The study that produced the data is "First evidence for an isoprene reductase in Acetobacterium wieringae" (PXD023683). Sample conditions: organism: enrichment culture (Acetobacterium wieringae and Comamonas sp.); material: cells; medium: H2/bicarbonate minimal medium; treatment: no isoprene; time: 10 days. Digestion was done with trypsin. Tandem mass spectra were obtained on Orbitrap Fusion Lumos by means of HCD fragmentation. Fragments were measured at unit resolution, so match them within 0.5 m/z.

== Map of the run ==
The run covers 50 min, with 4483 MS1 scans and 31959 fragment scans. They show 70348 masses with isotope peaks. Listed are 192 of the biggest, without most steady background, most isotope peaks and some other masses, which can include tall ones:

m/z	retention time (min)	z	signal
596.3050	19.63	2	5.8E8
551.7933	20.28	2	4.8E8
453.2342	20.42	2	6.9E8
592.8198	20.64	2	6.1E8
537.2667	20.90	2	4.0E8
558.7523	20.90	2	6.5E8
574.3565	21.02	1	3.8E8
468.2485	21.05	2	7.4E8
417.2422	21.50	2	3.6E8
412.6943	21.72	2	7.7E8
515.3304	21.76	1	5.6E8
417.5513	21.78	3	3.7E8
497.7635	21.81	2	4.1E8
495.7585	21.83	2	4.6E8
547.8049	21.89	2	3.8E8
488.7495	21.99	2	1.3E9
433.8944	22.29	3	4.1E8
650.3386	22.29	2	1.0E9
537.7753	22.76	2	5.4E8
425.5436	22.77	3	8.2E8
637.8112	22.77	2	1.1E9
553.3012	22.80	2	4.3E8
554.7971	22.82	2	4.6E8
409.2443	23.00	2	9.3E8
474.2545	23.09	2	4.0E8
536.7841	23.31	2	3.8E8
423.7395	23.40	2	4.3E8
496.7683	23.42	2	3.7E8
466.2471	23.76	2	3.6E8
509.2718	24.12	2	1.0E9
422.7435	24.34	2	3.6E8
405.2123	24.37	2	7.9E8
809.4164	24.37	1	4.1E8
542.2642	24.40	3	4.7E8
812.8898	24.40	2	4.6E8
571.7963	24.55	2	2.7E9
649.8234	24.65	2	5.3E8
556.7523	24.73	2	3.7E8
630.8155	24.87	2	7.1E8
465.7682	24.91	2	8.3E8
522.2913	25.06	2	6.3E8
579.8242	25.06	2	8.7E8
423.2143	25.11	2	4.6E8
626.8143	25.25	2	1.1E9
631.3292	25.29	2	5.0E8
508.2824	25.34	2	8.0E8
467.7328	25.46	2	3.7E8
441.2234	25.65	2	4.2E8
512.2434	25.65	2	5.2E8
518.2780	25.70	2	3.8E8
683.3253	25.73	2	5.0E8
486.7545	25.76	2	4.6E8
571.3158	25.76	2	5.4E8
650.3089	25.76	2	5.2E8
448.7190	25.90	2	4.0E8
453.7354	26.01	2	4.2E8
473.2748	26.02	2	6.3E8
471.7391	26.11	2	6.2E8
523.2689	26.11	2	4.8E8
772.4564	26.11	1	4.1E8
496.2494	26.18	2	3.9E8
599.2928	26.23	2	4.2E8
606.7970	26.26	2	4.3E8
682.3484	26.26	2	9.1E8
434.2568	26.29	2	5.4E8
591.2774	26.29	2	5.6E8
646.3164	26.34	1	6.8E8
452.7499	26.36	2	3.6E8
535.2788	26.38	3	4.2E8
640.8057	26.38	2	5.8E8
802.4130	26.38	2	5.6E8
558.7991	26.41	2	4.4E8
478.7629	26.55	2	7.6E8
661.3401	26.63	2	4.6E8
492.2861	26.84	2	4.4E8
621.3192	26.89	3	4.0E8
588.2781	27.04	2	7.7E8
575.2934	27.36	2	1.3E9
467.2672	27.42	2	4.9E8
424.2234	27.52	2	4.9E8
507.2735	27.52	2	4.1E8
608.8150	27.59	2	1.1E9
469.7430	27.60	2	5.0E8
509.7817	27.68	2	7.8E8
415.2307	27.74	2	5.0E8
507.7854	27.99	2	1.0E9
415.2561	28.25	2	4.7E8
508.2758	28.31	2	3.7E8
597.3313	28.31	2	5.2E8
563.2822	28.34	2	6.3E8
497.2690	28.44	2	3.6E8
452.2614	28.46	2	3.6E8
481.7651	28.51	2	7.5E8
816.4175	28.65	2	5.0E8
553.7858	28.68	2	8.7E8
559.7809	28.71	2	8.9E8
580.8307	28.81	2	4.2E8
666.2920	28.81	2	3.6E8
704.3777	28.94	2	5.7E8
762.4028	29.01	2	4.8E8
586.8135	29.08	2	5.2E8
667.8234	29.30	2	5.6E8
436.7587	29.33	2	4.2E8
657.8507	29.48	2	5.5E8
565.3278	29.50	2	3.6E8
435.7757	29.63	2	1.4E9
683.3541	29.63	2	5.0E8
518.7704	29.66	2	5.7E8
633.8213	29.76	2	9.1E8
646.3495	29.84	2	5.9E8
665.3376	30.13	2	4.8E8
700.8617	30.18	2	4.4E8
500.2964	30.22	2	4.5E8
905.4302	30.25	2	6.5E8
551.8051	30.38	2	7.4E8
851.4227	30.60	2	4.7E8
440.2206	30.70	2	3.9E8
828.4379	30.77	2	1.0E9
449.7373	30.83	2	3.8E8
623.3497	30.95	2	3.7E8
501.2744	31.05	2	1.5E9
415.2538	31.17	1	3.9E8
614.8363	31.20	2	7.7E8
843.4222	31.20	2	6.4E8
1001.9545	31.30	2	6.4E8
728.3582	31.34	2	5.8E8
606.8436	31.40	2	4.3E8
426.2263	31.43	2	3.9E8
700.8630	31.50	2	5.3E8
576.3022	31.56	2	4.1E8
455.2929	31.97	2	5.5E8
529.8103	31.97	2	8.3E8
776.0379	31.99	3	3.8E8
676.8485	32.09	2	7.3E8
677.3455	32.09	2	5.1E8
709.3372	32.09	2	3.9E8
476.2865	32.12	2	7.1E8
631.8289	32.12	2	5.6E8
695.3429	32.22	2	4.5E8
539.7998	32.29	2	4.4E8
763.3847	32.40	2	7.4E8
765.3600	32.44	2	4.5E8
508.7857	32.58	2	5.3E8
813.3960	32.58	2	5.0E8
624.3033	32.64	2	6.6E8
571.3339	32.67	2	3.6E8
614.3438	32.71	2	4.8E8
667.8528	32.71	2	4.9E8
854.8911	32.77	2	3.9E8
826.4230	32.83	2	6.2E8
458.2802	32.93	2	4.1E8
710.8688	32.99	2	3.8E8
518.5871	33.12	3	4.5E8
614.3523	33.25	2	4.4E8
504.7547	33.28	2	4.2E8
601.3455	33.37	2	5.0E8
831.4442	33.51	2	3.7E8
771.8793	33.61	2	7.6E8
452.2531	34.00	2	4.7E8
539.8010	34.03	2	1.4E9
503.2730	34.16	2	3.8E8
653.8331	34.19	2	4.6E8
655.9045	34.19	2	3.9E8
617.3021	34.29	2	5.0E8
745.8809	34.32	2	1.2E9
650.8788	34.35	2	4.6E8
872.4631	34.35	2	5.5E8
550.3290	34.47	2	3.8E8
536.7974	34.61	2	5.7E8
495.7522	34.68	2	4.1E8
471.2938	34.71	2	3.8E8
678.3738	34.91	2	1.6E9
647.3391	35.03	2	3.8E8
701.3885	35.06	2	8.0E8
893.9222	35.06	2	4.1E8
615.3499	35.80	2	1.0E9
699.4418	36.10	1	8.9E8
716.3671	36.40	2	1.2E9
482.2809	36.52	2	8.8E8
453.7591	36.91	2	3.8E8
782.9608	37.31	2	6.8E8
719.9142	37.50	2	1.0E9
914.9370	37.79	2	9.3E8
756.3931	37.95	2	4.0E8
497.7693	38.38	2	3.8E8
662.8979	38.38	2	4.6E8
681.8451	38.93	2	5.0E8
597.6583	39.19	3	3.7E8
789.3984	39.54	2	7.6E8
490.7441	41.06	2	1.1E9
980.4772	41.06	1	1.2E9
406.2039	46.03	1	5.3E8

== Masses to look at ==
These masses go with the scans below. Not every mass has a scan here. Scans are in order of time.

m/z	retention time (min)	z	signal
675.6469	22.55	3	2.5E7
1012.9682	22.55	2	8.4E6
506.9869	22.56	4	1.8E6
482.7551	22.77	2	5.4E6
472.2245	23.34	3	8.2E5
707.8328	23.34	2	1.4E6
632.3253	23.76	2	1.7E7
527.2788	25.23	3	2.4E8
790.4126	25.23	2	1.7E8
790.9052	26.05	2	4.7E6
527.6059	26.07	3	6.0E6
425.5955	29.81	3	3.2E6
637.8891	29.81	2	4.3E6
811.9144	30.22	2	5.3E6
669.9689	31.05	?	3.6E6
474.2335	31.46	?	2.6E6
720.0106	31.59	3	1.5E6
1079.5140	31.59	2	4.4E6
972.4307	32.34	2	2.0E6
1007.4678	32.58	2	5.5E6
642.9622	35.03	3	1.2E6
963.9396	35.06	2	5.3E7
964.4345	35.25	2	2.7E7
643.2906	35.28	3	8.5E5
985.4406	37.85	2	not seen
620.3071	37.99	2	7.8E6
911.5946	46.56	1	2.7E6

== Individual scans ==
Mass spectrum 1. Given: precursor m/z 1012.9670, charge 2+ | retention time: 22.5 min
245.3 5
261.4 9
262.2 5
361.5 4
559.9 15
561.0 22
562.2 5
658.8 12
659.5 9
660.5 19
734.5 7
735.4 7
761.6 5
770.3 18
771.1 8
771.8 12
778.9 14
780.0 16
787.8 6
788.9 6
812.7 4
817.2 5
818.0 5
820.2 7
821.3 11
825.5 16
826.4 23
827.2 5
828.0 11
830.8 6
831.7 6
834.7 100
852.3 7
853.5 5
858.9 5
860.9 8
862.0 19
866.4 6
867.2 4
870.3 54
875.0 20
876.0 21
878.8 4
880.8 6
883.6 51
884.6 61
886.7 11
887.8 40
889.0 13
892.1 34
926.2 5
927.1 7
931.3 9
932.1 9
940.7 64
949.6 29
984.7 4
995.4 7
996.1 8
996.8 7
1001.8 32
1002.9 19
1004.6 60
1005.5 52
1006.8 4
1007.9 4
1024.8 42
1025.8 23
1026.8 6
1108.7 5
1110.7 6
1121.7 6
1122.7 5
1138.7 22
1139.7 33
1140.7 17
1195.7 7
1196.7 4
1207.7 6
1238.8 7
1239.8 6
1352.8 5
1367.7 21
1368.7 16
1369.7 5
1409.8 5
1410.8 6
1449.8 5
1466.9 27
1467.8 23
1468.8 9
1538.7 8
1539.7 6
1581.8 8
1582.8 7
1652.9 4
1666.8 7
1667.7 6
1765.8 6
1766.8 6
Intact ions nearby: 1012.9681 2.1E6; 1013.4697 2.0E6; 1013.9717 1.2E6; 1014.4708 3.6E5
Rank 1: KDEADGGNVDHGGDGNQVIK
Probability correct: 0.99
Explained peaks:
y6: 658.8
y8: 830.8
y9: 887.8
y10: 1024.8
y11: 1139.7
y12: 1238.8
y13: 1352.8
y14: 1409.8
y15: 1466.9
y16: 1581.8
y17: 1652.9
b9: 886.7
b10: 1001.8
b11: 1138.7
b12: 1195.7
b14: 1367.7
b16: 1538.7
b17: 1666.8
b18: 1765.8
b18^2: 883.6
y8-H2O: 812.7
y10-H2O: 1006.8
y15-NH3: 1449.8
b10-NH3: 984.7
a11: 1110.7
b16^2 or b8-NH3: 770.3
y9 13C: 889.0
b10 13C: 1002.9
y10 13C: 1025.8
y11 13C: 1140.7
b12 13C: 1196.7
y12 13C: 1239.8
b14 13C: 1368.7
y14 13C: 1410.8
y15 13C: 1467.8
b16 13C: 1539.7
y16 13C: 1582.8
b17 13C: 1667.7
b18 13C: 1766.8

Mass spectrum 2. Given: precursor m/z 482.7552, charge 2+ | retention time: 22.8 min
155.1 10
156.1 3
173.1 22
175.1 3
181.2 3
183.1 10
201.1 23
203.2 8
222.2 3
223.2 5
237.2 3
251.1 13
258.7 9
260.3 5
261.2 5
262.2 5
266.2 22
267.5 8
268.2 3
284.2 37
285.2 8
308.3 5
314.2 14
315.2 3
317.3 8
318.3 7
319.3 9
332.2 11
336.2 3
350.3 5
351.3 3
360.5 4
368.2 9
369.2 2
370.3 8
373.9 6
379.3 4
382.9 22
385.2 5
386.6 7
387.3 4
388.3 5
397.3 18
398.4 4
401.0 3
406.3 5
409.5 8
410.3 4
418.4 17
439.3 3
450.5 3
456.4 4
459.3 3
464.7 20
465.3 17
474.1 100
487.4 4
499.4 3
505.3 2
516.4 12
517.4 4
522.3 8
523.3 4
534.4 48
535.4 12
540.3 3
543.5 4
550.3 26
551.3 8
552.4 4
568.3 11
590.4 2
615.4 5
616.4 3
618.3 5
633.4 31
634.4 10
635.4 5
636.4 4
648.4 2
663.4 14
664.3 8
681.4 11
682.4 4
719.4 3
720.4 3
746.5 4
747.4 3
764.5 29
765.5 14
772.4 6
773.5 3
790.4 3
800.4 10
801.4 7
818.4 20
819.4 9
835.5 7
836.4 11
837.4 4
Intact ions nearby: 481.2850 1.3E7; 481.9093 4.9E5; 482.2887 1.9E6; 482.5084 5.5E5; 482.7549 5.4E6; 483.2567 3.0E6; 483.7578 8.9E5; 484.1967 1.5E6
Rank 1: EAMVHIHK
Probability correct: 0.99
Explained peaks:
y2: 284.2
y3: 397.3
y4: 534.4
y5: 633.4
y6: 764.5
y6^2: 382.9
y7: 835.5
y7^2: 418.4
b2: 201.1
b3: 332.2
b5: 568.3
b6: 681.4
b7: 818.4
y2-H2O: 266.2
y3-H2O: 379.3
b2-H2O: 183.1
b3-H2O: 314.2
b5-H2O: 550.3
b6-H2O: 663.4
b7-H2O: 800.4
a2: 173.1
p-H2O^2: 474.1
y3 13C: 398.4
y4 13C: 535.4
b5-H2O 13C: 551.3
y5 13C: 634.4
b6-H2O 13C: 664.3
b6 13C: 682.4
y6 13C: 765.5
b7-H2O 13C: 801.4
b7 13C: 819.4

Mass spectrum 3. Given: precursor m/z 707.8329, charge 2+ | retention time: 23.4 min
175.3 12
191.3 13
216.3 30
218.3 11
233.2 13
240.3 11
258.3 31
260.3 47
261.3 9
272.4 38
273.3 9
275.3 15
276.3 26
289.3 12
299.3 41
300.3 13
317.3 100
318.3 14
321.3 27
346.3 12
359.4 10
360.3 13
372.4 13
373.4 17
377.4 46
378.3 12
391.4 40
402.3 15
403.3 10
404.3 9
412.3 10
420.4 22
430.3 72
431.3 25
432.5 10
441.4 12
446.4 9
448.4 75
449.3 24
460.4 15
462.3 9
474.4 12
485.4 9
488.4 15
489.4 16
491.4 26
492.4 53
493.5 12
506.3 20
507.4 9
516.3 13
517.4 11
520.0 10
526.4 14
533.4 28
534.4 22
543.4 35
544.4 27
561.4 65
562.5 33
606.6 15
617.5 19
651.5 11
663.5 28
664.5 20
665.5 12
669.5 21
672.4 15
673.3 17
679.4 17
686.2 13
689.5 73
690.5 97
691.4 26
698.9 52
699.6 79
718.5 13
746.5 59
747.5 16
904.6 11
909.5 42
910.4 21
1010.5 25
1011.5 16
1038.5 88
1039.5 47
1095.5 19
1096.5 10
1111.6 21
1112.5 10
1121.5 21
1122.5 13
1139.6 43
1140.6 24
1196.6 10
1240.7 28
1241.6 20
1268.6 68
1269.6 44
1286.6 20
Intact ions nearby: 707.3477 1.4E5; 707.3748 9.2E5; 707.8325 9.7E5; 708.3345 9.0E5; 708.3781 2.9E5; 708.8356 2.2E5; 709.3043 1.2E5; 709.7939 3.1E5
Rank 1: AFNRQEYETEK
Probability correct: 0.98
Explained peaks:
y2: 276.3
y3: 377.4
y4: 506.3
y9: 1196.6
y10^2: 672.4
b4: 489.4
b6: 746.5
b7: 909.5
b8: 1038.5
b9: 1139.6
b10: 1268.6
b9-H2O: 1121.5
p-H2O^2: 698.9
y3 13C: 378.3
b6 13C: 747.5
b7 13C: 910.4
b8 13C: 1039.5
b9 13C: 1140.6
b10 13C: 1269.6

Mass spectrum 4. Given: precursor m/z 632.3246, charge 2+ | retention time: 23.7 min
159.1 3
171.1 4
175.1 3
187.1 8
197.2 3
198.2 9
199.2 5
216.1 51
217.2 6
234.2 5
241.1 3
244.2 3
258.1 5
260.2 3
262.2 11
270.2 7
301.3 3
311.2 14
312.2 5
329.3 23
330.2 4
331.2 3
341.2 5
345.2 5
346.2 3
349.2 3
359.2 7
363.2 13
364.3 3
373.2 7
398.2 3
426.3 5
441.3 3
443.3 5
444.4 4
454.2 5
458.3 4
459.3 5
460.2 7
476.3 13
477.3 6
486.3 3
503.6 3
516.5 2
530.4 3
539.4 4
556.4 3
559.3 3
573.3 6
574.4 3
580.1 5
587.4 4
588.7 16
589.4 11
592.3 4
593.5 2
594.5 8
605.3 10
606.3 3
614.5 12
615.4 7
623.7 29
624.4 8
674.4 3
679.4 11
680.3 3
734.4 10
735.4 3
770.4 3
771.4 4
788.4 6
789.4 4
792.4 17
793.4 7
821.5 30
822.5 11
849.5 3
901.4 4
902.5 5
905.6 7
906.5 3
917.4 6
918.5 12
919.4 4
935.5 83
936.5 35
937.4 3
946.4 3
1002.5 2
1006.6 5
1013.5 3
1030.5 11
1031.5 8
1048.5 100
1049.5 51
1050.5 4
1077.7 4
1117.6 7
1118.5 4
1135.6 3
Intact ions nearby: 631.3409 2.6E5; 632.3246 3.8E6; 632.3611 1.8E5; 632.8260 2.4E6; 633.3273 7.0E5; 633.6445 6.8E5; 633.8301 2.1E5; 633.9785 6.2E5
Rank 1: SKINSEELTDK
Probability correct: 0.99
Explained peaks:
y2: 262.2
y3: 363.2
y4: 476.3
y5: 605.3
y6: 734.4
y7: 821.5
y8: 935.5
y9: 1048.5
y10^2: 588.7
b2: 216.1
b3: 329.3
b4: 443.3
b5: 530.4
b7: 788.4
b8: 901.4
b9: 1002.5
b10: 1117.6
y2-H2O: 244.2
y3-H2O: 345.2
y4-H2O: 458.3
y5-H2O: 587.4
y8-H2O: 917.4
y8-NH3: 918.5
y9-H2O: 1030.5
b2-H2O: 198.2
b3-H2O: 311.2
b4-NH3: 426.3
b7-H2O: 770.4
b7-NH3: 771.4
a3: 301.3
p-H2O^2: 623.7
y3 13C: 364.3
y5 13C: 606.3
y6 13C: 735.4
y7 13C: 822.5
y8-NH3 13C: 919.4
y8 13C: 936.5
y9 13C: 1049.5
b10 13C: 1118.5

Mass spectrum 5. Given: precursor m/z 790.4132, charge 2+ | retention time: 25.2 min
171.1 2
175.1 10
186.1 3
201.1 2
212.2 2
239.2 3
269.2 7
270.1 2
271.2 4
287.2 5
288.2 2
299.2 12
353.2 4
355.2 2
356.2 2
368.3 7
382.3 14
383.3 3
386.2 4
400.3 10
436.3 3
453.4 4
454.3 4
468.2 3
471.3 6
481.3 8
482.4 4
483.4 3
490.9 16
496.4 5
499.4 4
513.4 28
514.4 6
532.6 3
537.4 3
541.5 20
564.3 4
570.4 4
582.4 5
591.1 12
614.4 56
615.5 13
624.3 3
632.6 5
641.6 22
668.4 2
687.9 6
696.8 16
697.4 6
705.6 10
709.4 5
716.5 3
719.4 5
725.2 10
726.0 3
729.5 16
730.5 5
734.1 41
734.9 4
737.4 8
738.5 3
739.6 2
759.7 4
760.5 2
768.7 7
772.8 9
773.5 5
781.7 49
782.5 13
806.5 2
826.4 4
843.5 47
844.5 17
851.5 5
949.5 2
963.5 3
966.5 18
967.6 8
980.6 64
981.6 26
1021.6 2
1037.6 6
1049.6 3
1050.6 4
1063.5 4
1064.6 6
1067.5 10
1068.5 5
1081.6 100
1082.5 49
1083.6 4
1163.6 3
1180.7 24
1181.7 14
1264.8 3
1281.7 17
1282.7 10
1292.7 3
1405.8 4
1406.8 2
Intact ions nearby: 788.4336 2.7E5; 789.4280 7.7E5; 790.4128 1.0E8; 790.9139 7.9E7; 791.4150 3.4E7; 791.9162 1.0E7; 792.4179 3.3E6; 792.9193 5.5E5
Rank 1: IGQTVTHNDTPQIR
Probability correct: 0.99
Explained peaks:
y1: 175.1
y2: 288.2
y4: 513.4
y5: 614.4
y6: 729.5
y7: 843.5
y8: 980.6
y8^2: 490.9
y9: 1081.6
y9^2: 541.5
y10: 1180.7
y10^2: 591.1
y11: 1281.7
y11^2: 641.6
y12^2: 705.6
y13^2: 734.1
b2: 171.1
b3: 299.2
b4: 400.3
b5: 499.4
b7: 737.4
b8: 851.5
b9: 966.5
b10: 1067.5
b12: 1292.7
b13: 1405.8
y4-NH3: 496.4
y7-NH3: 826.4
y8-NH3: 963.5
y9-H2O: 1063.5
y9-NH3: 1064.6
y10-NH3: 1163.6
b4-H2O: 382.3
b5-H2O: 481.3
b6-H2O: 582.4
b7-H2O: 719.4
b9-NH3: 949.5
b10-H2O: 1049.6
b10-NH3: 1050.6
a5: 471.3
a7: 709.4
p-H2O^2: 781.7
y4 13C: 514.4
y5 13C: 615.5
y6 13C: 730.5
b7 13C: 738.5
y7 13C: 844.5
b9 13C: 967.6
y8 13C: 981.6
b10 13C: 1068.5
y9 13C: 1082.5
y10 13C: 1181.7
y11 13C: 1282.7
b13 13C: 1406.8

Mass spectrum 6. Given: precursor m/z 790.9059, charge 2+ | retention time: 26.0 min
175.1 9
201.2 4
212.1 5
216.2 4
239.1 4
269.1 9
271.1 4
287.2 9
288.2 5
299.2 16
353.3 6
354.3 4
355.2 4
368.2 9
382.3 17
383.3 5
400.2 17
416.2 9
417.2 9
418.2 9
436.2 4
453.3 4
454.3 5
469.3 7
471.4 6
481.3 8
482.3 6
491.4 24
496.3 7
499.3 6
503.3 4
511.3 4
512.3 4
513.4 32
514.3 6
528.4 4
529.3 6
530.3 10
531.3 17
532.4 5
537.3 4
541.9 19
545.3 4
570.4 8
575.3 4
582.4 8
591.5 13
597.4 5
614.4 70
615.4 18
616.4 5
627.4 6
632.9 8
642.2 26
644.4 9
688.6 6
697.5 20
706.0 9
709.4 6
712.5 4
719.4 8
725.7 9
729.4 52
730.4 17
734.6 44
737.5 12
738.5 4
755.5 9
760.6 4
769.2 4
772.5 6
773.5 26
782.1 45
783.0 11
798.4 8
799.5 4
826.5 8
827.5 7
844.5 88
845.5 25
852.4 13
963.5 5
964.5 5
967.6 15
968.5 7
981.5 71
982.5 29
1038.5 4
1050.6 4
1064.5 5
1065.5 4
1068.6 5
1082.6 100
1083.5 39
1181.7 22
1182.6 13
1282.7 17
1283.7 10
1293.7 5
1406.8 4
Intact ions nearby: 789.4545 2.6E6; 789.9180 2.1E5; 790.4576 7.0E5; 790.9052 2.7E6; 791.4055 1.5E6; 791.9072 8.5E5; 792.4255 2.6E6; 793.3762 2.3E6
Relative to scan 5, the neutral mass is about 0.99 Da heavier. Shared peaks include scan 5's y2, y4, y5, y6, y8^2, y9^2, y10^2 and y12^2.
Rank 1: IGQTVTHN[+0.9840]DTPQIR
Probability correct: 0.98
Explained peaks:
y1: 175.1
y2: 288.2
y3: 416.2
y4: 513.4
y5: 614.4
y6: 729.4
y7: 844.5
y8: 981.5
y8^2: 491.4
y9: 1082.6
y9^2: 541.9
y10: 1181.7
y10^2: 591.5
y11: 1282.7
y11^2: 642.2
y12^2: 706.0
y13^2: 734.6
b3: 299.2
b4: 400.2
b5: 499.3
b7: 737.5
b8: 852.4
b9: 967.6
b10: 1068.6
b12: 1293.7
b13: 1406.8
y4-NH3: 496.3
y5-NH3: 597.4
y7-H2O: 826.5
y8-H2O: 963.5
y9-H2O: 1064.5
b4-H2O: 382.3
b5-H2O: 481.3
b7-H2O: 719.4
b10-H2O: 1050.6
a5: 471.4
a7: 709.4
p-H2O^2: 782.1
y4 13C: 514.3
y5 13C: 615.4
y6 13C: 730.4
b7 13C: 738.5
y7 13C: 845.5
b9 13C: 968.5
y8 13C: 982.5
y9 13C: 1083.5
y10 13C: 1182.6
y11 13C: 1283.7

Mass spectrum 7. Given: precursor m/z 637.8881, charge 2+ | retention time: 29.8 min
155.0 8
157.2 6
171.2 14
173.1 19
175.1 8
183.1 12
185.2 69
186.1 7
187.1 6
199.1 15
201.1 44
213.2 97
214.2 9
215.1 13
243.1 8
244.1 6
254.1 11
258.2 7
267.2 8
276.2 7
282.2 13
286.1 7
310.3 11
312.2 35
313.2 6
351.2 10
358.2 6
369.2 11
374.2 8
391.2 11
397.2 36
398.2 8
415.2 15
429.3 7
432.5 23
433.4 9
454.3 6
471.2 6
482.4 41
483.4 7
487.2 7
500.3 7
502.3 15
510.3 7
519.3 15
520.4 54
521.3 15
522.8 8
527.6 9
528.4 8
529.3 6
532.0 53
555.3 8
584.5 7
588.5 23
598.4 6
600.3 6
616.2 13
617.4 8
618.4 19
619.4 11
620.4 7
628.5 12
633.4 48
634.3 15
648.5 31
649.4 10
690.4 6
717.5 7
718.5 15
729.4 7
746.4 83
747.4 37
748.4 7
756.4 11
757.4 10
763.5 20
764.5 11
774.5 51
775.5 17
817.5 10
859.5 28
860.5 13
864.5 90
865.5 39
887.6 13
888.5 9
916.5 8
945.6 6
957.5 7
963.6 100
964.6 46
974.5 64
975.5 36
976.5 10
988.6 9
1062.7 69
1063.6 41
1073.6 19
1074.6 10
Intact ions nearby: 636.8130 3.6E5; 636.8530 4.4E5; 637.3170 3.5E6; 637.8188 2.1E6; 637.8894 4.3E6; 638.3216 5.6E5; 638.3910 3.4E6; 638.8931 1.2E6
Rank 1: VLVVTDKPLYK
Probability correct: 0.99
Explained peaks:
y2: 310.3
y4: 520.4
y5: 648.5
y6: 763.5
y7: 864.5
y8: 963.6
y8^2: 482.4
y9: 1062.7
y9^2: 532.0
y10^2: 588.5
b2: 213.2
b3: 312.2
y4-H2O: 502.3
y8-H2O: 945.6
a2: 185.2
y4 13C: 521.3
y5 13C: 649.4
y6 13C: 764.5
y7 13C: 865.5
y8 13C: 964.6
y9 13C: 1063.6

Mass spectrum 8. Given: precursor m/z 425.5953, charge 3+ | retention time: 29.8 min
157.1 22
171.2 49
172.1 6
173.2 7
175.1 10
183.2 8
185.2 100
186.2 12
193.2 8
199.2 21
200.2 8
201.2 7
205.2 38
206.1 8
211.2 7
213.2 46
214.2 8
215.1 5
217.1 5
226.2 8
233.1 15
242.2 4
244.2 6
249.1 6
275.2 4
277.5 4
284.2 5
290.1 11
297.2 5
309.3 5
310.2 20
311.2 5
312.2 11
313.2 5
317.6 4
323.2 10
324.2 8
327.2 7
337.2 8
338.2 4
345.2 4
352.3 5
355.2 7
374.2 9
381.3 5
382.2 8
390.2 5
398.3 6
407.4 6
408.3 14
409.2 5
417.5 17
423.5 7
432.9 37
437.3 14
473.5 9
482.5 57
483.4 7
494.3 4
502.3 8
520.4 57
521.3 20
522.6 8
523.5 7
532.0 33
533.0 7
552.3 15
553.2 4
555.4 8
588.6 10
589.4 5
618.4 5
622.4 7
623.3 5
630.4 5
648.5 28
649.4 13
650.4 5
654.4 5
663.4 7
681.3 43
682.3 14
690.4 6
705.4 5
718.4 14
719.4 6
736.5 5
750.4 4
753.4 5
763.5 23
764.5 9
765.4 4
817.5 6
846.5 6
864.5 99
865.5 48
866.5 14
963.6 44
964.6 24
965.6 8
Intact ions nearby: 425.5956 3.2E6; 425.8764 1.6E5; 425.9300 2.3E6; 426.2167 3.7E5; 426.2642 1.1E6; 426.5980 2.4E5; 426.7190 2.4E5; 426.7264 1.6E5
The same neutral mass as scan 7, at another charge and at about the same time. Shared peaks include scan 7's y4, y5, y6, y7, y8, y8^2, y9^2 and y10^2.
Rank 1: VLVVTDKPLYK
Probability correct: 0.99
Explained peaks:
y2: 310.2
y4: 520.4
y5: 648.5
y6: 763.5
y6^2: 382.2
y7: 864.5
y7^2: 432.9
y8: 963.6
y8^2: 482.5
y9^2: 532.0
y10^2: 588.6
b2: 213.2
b3: 312.2
y4-H2O: 502.3
b5-H2O: 494.3
a2: 185.2
a3: 284.2
y4 13C: 521.3
y5 13C: 649.4
y6 13C: 764.5
y7 13C: 865.5
y8 13C: 964.6

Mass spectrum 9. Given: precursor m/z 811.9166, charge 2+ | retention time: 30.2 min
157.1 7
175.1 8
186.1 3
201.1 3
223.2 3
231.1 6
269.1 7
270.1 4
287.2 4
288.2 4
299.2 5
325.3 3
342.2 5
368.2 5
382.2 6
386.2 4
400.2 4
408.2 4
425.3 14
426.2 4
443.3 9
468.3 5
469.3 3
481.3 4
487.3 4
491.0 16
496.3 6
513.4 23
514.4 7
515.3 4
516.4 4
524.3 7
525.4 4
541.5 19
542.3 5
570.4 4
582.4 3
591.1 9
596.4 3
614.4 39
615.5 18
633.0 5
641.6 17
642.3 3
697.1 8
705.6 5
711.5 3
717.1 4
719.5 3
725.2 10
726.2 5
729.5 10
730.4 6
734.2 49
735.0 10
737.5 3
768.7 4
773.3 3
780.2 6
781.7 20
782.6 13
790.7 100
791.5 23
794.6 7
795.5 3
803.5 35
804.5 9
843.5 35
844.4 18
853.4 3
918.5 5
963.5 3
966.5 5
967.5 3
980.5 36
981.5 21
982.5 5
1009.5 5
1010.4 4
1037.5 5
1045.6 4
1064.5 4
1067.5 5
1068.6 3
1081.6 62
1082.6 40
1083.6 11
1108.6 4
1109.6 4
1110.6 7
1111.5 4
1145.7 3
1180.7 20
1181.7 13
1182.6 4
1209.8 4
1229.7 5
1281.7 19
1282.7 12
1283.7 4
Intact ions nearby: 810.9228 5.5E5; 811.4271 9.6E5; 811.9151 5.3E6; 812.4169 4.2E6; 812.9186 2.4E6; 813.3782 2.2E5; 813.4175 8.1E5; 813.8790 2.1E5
Against scan 5, the neutral mass is about 43.01 Da heavier. Recurring here: that scan's y8^2, y9, y9^2, y10, y10^2, y11, y11^2 and y13^2. Shifted by that mass: scan 5's b3 to 342.2, b4 to 443.3, b9 to 1009.5, b10 to 1110.6.
Rank 1: [+43.0058]-IGQTVTHNDTPQIR
Probability correct: 0.85
Competing matches: none of these [0.15]
Explained peaks:
y1: 175.1
y2: 288.2
y4: 513.4
y5: 614.4
y6: 729.5
y7: 843.5
y8: 980.5
y8^2: 491.0
y9: 1081.6
y9^2: 541.5
y10: 1180.7
y10^2: 591.1
y11: 1281.7
y11^2: 641.6
y13^2: 734.2
b3: 342.2
b4: 443.3
b9: 1009.5
b10: 1110.6
y5-H2O: 596.4
y6-H2O: 711.5
y8-NH3: 963.5
y9-NH3: 1064.5
b3-NH3: 325.3
b4-H2O: 425.3
b5-H2O: 524.3
y5 13C: 615.5
y6 13C: 730.4
y7 13C: 844.4
y8 13C: 981.5
b9 13C: 1010.4
y9 13C: 1082.6
b10 13C: 1111.5
y10 13C: 1181.7
y11 13C: 1282.7

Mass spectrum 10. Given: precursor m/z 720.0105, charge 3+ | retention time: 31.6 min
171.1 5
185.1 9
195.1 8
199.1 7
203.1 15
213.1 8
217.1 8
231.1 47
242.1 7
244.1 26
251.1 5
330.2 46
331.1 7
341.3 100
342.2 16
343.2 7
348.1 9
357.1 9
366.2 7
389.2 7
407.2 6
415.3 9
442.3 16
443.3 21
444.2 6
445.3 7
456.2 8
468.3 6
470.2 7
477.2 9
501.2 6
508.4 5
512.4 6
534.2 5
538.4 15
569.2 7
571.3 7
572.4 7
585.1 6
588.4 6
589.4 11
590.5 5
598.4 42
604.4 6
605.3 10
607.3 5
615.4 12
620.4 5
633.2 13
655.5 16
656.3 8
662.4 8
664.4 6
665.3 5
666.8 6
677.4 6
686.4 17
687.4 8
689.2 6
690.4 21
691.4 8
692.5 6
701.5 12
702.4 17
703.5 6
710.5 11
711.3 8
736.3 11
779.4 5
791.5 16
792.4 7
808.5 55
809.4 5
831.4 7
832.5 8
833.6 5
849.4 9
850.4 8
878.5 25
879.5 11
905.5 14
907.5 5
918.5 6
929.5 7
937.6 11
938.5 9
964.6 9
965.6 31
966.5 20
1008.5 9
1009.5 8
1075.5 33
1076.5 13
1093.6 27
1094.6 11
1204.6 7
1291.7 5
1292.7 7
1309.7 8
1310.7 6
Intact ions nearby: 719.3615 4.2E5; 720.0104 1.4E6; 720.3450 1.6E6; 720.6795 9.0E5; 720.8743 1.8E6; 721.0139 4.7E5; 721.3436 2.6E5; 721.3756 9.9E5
Rank 1: TEVIQDYSEQSSTTFTPPK
Probability correct: 0.99
Explained peaks:
y2: 244.1
y3: 341.3
y3^2: 171.1
y4: 442.3
y5: 589.4
y6: 690.4
y7: 791.5
y8: 878.5
y9: 965.6
y10: 1093.6
y12: 1309.7
y12^2: 655.5
y17^2: 964.6
b2: 231.1
b3: 330.2
b4: 443.3
b6: 686.4
b7: 849.4
y5-NH3: 572.4
y10-H2O^2: 538.4
y11-H2O: 1204.6
y12-H2O: 1291.7
y12-NH3: 1292.7
b2-H2O: 213.1
b7-H2O: 831.4
b7-NH3: 832.5
b8-H2O: 918.5
a2: 203.1
a4: 415.3
b4 13C: 444.2
y5 13C: 590.5
b6 13C: 687.4
y6 13C: 691.4
y7 13C: 792.4
b7-NH3 13C: 833.6
y8 13C: 879.5
y9 13C: 966.5
y10 13C: 1094.6
y12 13C: 1310.7

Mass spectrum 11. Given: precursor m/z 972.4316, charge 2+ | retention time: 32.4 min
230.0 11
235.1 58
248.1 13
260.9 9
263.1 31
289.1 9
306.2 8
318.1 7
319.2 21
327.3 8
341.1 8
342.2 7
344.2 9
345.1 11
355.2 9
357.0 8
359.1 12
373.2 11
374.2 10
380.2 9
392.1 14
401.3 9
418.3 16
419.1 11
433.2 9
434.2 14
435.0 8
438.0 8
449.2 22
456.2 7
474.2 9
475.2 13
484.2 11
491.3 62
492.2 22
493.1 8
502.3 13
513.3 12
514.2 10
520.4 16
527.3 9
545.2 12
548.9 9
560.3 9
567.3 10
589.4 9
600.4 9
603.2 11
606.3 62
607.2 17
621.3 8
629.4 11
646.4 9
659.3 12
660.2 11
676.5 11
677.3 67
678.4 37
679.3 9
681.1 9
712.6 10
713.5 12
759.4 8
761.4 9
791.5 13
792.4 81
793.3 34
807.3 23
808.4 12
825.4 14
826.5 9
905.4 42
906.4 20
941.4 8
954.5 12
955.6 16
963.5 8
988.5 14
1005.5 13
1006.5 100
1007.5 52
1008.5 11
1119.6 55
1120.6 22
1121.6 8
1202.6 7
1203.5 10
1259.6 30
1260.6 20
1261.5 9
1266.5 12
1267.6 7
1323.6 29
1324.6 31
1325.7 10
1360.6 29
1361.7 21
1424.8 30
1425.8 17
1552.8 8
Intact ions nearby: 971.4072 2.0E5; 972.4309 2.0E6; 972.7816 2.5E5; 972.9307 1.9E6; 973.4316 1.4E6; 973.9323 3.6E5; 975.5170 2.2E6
Rank 1: DFEGATGM[+15.9949]ITIDAN[+0.9840]GDATK
Probability correct: 0.85
Competing matches: none of these [0.15]
Explained peaks:
y2: 248.1
y3: 319.2
y4: 434.2
y5: 491.3
y6: 606.3
y7: 677.3
y8: 792.4
y9: 905.4
y10: 1006.5
y11: 1119.6
y11^2: 560.3
y12: 1266.5
y13: 1323.6
y14: 1424.8
y16: 1552.8
b2: 263.1
b3: 392.1
b4: 449.2
b5: 520.4
b6: 621.3
b8: 825.4
b12: 1267.6
y5-NH3: 474.2
y10-H2O: 988.5
b5-H2O: 502.3
b6-H2O: 603.2
b8-H2O: 807.3
a2: 235.1
p-H2O^2: 963.5
y6 13C: 607.2
y8 13C: 793.3
b8-H2O 13C: 808.4
b8 13C: 826.5
y9 13C: 906.4
y10 13C: 1007.5
y11 13C: 1120.6
y14 13C: 1425.8

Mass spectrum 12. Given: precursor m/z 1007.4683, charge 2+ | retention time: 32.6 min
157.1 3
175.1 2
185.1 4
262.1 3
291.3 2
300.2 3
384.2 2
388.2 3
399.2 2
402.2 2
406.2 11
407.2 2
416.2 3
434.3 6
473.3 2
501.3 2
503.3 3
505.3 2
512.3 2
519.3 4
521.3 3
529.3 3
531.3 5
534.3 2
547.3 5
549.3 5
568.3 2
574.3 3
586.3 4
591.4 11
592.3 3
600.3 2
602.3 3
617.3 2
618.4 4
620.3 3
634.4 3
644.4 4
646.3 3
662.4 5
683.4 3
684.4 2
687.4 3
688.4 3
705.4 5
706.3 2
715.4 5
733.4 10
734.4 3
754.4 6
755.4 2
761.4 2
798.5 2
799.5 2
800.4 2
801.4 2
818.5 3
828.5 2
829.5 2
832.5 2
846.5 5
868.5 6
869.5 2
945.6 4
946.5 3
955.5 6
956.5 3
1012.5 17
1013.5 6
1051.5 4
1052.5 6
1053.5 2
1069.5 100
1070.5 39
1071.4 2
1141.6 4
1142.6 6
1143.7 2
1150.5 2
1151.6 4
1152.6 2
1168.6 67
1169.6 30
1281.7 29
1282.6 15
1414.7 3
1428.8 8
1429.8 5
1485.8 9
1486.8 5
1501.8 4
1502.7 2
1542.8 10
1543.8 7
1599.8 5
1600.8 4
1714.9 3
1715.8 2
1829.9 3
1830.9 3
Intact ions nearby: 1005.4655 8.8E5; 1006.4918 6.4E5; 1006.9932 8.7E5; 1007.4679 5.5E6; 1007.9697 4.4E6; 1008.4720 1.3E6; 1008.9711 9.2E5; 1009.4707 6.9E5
Rank 1: ALDN[+0.9840]GGGFIVGGSNYGQGSSR
Probability correct: 0.98
Explained peaks:
y1: 175.1
y2: 262.1
y4: 406.2
y5: 534.3
y6: 591.4
y7: 754.4
y8: 868.5
y9: 955.5
y10: 1012.5
y11: 1069.5
y12: 1168.6
y13: 1281.7
y14: 1428.8
y15: 1485.8
y16: 1542.8
y17: 1599.8
y17^2: 800.4
y18: 1714.9
y19: 1829.9
b2: 185.1
b3: 300.2
b6: 529.3
b7: 586.3
b8: 733.4
b9: 846.5
b10: 945.6
y4-H2O: 388.2
y6-NH3: 574.3
y11-H2O: 1051.5
y11-NH3: 1052.5
y12-H2O: 1150.5
y12-NH3: 1151.6
b6-NH3: 512.3
b7-H2O: 568.3
b8-H2O: 715.4
b9-H2O: 828.5
a6: 501.3
a8: 705.4
a9: 818.5
y4 13C: 407.2
y6 13C: 592.3
b8 13C: 734.4
y7 13C: 755.4
y8 13C: 869.5
y9 13C: 956.5
y10 13C: 1013.5
y11-NH3 13C: 1053.5
y11 13C: 1070.5
y12-NH3 13C: 1152.6
y12 13C: 1169.6
y13 13C: 1282.6
y14 13C: 1429.8
y15 13C: 1486.8
y16 13C: 1543.8
y17 13C: 1600.8
y18 13C: 1715.8
y19 13C: 1830.9

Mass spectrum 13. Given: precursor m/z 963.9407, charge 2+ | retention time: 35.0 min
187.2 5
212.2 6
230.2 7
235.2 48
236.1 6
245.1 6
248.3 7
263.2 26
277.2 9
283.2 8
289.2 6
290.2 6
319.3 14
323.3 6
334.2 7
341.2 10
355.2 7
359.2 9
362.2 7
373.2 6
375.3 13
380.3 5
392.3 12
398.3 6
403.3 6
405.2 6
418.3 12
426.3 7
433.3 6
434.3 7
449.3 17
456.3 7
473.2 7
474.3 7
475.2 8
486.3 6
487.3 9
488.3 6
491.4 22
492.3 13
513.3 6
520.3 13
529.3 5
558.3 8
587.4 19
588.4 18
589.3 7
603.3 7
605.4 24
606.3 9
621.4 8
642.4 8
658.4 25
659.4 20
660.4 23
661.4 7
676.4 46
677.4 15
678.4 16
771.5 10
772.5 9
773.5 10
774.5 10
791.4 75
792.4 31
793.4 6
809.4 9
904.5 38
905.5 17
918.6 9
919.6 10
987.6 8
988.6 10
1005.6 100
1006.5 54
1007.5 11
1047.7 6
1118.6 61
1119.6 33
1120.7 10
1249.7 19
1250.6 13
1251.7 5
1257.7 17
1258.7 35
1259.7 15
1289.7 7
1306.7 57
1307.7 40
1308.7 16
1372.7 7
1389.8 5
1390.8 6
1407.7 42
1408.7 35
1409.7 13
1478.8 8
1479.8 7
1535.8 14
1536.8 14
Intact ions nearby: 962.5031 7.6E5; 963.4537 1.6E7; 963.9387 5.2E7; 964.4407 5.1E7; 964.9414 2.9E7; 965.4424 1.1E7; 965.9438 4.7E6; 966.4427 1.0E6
Relative to scan 11, this peptide measures about 16.98 Da lighter. The peaks in common include that scan's b3, b4, b5, b6, y2, y3, y4 and y5. Shifted by that mass: scan 11's y12 to 1249.7, y13 to 1306.7, y14 to 1407.7, y16 to 1535.8.
Rank 1: DFEGATGMITIDANGDATK
Probability correct: 0.99
Explained peaks:
y2: 248.3
y3: 319.3
y4: 434.3
y5: 491.4
y6: 605.4
y7: 676.4
y8: 791.4
y9: 904.5
y10: 1005.6
y11: 1118.6
y12: 1249.7
y13: 1306.7
y14: 1407.7
y15: 1478.8
y16: 1535.8
b2: 263.2
b3: 392.3
b4: 449.3
b5: 520.3
b6: 621.4
b7: 678.4
b8: 809.4
b12: 1251.7
y2-H2O: 230.2
y5-H2O: 473.2
y5-NH3: 474.3
y6-H2O: 587.4
y7-H2O: 658.4
y8-H2O: 773.5
y10-H2O: 987.6
y10-NH3: 988.6
y13-NH3: 1289.7
y14-H2O: 1389.8
y14-NH3: 1390.8
b2-H2O: 245.1
b6-H2O: 603.3
b7-H2O: 660.4
a2: 235.2
y6 13C: 606.3
b7-H2O 13C: 661.4
y7 13C: 677.4
y8 13C: 792.4
y9 13C: 905.5
y10 13C: 1006.5
y11 13C: 1119.6
y12 13C: 1250.6
y13 13C: 1307.7
y14 13C: 1408.7
y15 13C: 1479.8
y16 13C: 1536.8

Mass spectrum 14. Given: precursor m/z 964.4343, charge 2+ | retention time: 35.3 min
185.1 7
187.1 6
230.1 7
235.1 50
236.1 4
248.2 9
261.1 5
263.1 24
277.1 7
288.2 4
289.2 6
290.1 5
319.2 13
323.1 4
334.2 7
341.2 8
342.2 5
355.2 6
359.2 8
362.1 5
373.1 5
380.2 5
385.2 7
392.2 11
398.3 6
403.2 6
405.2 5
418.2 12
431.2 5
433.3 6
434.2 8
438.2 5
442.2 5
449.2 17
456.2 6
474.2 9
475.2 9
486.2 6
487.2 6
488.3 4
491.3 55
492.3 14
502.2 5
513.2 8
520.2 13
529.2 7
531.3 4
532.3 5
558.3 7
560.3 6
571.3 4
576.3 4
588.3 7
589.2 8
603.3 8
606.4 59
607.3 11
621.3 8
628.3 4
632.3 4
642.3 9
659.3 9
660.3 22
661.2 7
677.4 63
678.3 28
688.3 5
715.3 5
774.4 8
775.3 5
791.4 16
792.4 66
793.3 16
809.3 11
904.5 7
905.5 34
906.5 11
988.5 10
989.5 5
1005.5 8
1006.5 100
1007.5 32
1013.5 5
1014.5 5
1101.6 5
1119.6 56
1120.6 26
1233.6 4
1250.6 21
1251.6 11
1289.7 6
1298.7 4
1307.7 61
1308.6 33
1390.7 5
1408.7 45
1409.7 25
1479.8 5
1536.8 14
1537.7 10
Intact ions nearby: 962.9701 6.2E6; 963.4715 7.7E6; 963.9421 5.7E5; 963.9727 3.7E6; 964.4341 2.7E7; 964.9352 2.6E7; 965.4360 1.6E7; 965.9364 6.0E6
Relative to scan 13, the neutral mass is about 0.99 Da heavier. Recurring here: that scan's b5, b6, b7, b8, y2, y3, y4 and y5.
Rank 1: DFEGATGMITIDAN[+0.9840]GDATK
Probability correct: 0.85
Competing matches: none of these [0.15]
Explained peaks:
y2: 248.2
y3: 319.2
y4: 434.2
y5: 491.3
y6: 606.4
y7: 677.4
y8: 792.4
y9: 905.5
y10: 1006.5
y11: 1119.6
y11^2: 560.3
y12: 1250.6
y13: 1307.7
y14: 1408.7
y15: 1479.8
y16: 1536.8
b2: 263.1
b3: 392.2
b4: 449.2
b5: 520.2
b6: 621.3
b7: 678.3
b8: 809.3
y2-H2O: 230.1
y5-NH3: 474.2
y6-H2O: 588.3
y6-NH3: 589.2
y7-H2O: 659.3
y8-H2O: 774.4
y10-H2O: 988.5
y11-H2O: 1101.6
y13-H2O: 1289.7
y14-H2O: 1390.7
b4-H2O: 431.2
b5-H2O: 502.2
b6-H2O: 603.3
b7-H2O: 660.3
b8-H2O: 791.4
b9-H2O: 904.5
b10-H2O: 1005.5
a2: 235.1
y6 13C: 607.3
b7-H2O 13C: 661.2
y8 13C: 793.3
y9 13C: 906.5
y10 13C: 1007.5
y11 13C: 1120.6
y13 13C: 1308.6
y14 13C: 1409.7
y16 13C: 1537.7

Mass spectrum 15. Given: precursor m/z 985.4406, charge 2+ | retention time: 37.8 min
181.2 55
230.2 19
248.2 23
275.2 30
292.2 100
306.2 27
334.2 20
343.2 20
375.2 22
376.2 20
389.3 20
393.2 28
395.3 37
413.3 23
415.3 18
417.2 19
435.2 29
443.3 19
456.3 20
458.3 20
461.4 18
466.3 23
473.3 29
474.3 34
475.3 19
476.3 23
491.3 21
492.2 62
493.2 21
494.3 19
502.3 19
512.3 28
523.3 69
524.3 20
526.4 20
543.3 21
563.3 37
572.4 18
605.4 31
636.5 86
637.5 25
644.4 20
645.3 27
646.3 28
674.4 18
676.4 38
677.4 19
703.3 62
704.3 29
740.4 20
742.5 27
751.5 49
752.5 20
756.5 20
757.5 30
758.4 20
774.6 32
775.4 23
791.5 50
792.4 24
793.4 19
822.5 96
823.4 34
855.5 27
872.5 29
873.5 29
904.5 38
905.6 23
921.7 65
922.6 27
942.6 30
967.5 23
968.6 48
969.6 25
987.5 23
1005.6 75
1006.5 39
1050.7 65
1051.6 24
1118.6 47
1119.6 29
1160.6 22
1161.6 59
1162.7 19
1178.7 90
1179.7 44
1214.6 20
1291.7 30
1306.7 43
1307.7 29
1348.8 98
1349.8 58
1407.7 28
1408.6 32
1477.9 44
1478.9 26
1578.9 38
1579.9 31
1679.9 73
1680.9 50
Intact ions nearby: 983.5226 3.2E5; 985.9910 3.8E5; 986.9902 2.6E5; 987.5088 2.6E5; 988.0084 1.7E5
Against scan 13, the neutral mass is about 43.00 Da heavier. Shared peaks include scan 13's y6, y7, y8, y9, y10, y11, y13 and y14. Moved by the same mass: that scan's b2 to 306.2, b3 to 435.2, b4 to 492.2, b5 to 563.3.
Rank 1: [+43.0058]-DFEGATGMITIDANGDATK
Probability correct: 0.70
Competing matches: none of these [0.30]
Explained peaks:
y2: 248.2
y5: 491.3
y6: 605.4
y7: 676.4
y8: 791.5
y9: 904.5
y10: 1005.6
y11: 1118.6
y13: 1306.7
y14: 1407.7
b2: 306.2
b3: 435.2
b4: 492.2
b5: 563.3
y2-H2O: 230.2
y5-H2O: 473.3
y10-H2O: 987.5
b3-H2O: 417.2
b6-H2O: 646.3
b7-H2O: 703.3
b4-H2O or y5-NH3: 474.3
b4 13C: 493.2
y7 13C: 677.4
b7-H2O 13C: 704.3
y8 13C: 792.4
y9 13C: 905.6
y10 13C: 1006.5
y11 13C: 1119.6
y13 13C: 1307.7

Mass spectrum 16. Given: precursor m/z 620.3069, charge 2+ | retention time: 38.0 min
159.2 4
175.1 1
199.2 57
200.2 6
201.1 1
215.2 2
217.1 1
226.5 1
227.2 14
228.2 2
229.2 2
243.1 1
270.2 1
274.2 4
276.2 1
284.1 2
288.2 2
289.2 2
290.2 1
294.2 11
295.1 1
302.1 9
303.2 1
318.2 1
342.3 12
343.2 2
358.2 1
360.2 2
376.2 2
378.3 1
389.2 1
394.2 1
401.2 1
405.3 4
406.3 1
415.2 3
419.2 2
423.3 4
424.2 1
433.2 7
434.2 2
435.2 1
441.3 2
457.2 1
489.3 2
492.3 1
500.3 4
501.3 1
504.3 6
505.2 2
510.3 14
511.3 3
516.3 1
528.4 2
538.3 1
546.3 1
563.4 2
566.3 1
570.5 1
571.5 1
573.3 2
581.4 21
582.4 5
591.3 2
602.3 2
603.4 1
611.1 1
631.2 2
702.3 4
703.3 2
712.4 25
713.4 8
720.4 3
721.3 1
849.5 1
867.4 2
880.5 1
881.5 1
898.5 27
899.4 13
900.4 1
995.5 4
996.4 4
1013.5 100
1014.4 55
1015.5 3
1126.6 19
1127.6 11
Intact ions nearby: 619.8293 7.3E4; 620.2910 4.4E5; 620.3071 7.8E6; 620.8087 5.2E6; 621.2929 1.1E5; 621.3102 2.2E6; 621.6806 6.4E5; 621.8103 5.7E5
Rank 1: IIDWMASEFK
Probability correct: 0.99
Explained peaks:
y2: 294.2
y3: 423.3
y5: 581.4
y6: 712.4
y7: 898.5
y8: 1013.5
y9: 1126.6
b2: 227.2
b3: 342.3
y3-H2O: 405.3
y8-H2O: 995.5
a2: 199.2
a4: 500.3
a6: 702.3
y4 or b4-H2O: 510.3
imm W: 159.2
y3 13C: 424.2
y5 13C: 582.4
y6 13C: 713.4
y7 13C: 899.4
y8 13C: 1014.4
y9 13C: 1127.6

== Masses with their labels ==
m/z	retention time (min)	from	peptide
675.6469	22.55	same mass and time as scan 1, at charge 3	KDEADGGNVDHGGDGNQVIK
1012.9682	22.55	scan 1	KDEADGGNVDHGGDGNQVIK
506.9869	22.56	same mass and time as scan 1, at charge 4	KDEADGGNVDHGGDGNQVIK
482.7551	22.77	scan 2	EAMVHIHK
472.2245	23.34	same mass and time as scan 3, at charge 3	AFNRQEYETEK
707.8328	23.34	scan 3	AFNRQEYETEK
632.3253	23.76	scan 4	SKINSEELTDK
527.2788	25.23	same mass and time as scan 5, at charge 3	IGQTVTHNDTPQIR
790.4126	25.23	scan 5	IGQTVTHNDTPQIR
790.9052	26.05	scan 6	IGQTVTHN[+0.9840]DTPQIR
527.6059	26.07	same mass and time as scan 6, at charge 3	IGQTVTHN[+0.9840]DTPQIR
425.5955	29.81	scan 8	VLVVTDKPLYK
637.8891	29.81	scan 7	VLVVTDKPLYK
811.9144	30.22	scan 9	[+43.0058]-IGQTVTHNDTPQIR
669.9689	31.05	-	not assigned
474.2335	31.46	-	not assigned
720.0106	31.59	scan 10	TEVIQDYSEQSSTTFTPPK
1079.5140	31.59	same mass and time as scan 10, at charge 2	TEVIQDYSEQSSTTFTPPK
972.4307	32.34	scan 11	DFEGATGM[+15.9949]ITIDAN[+0.9840]GDATK
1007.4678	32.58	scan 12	ALDN[+0.9840]GGGFIVGGSNYGQGSSR
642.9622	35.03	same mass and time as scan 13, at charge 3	DFEGATGMITIDANGDATK
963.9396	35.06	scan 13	DFEGATGMITIDANGDATK
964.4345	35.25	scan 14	DFEGATGMITIDAN[+0.9840]GDATK
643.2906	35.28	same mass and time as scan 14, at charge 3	DFEGATGMITIDAN[+0.9840]GDATK
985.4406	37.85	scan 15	[+43.0058]-DFEGATGMITIDANGDATK (uncertain)
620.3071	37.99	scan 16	IIDWMASEFK
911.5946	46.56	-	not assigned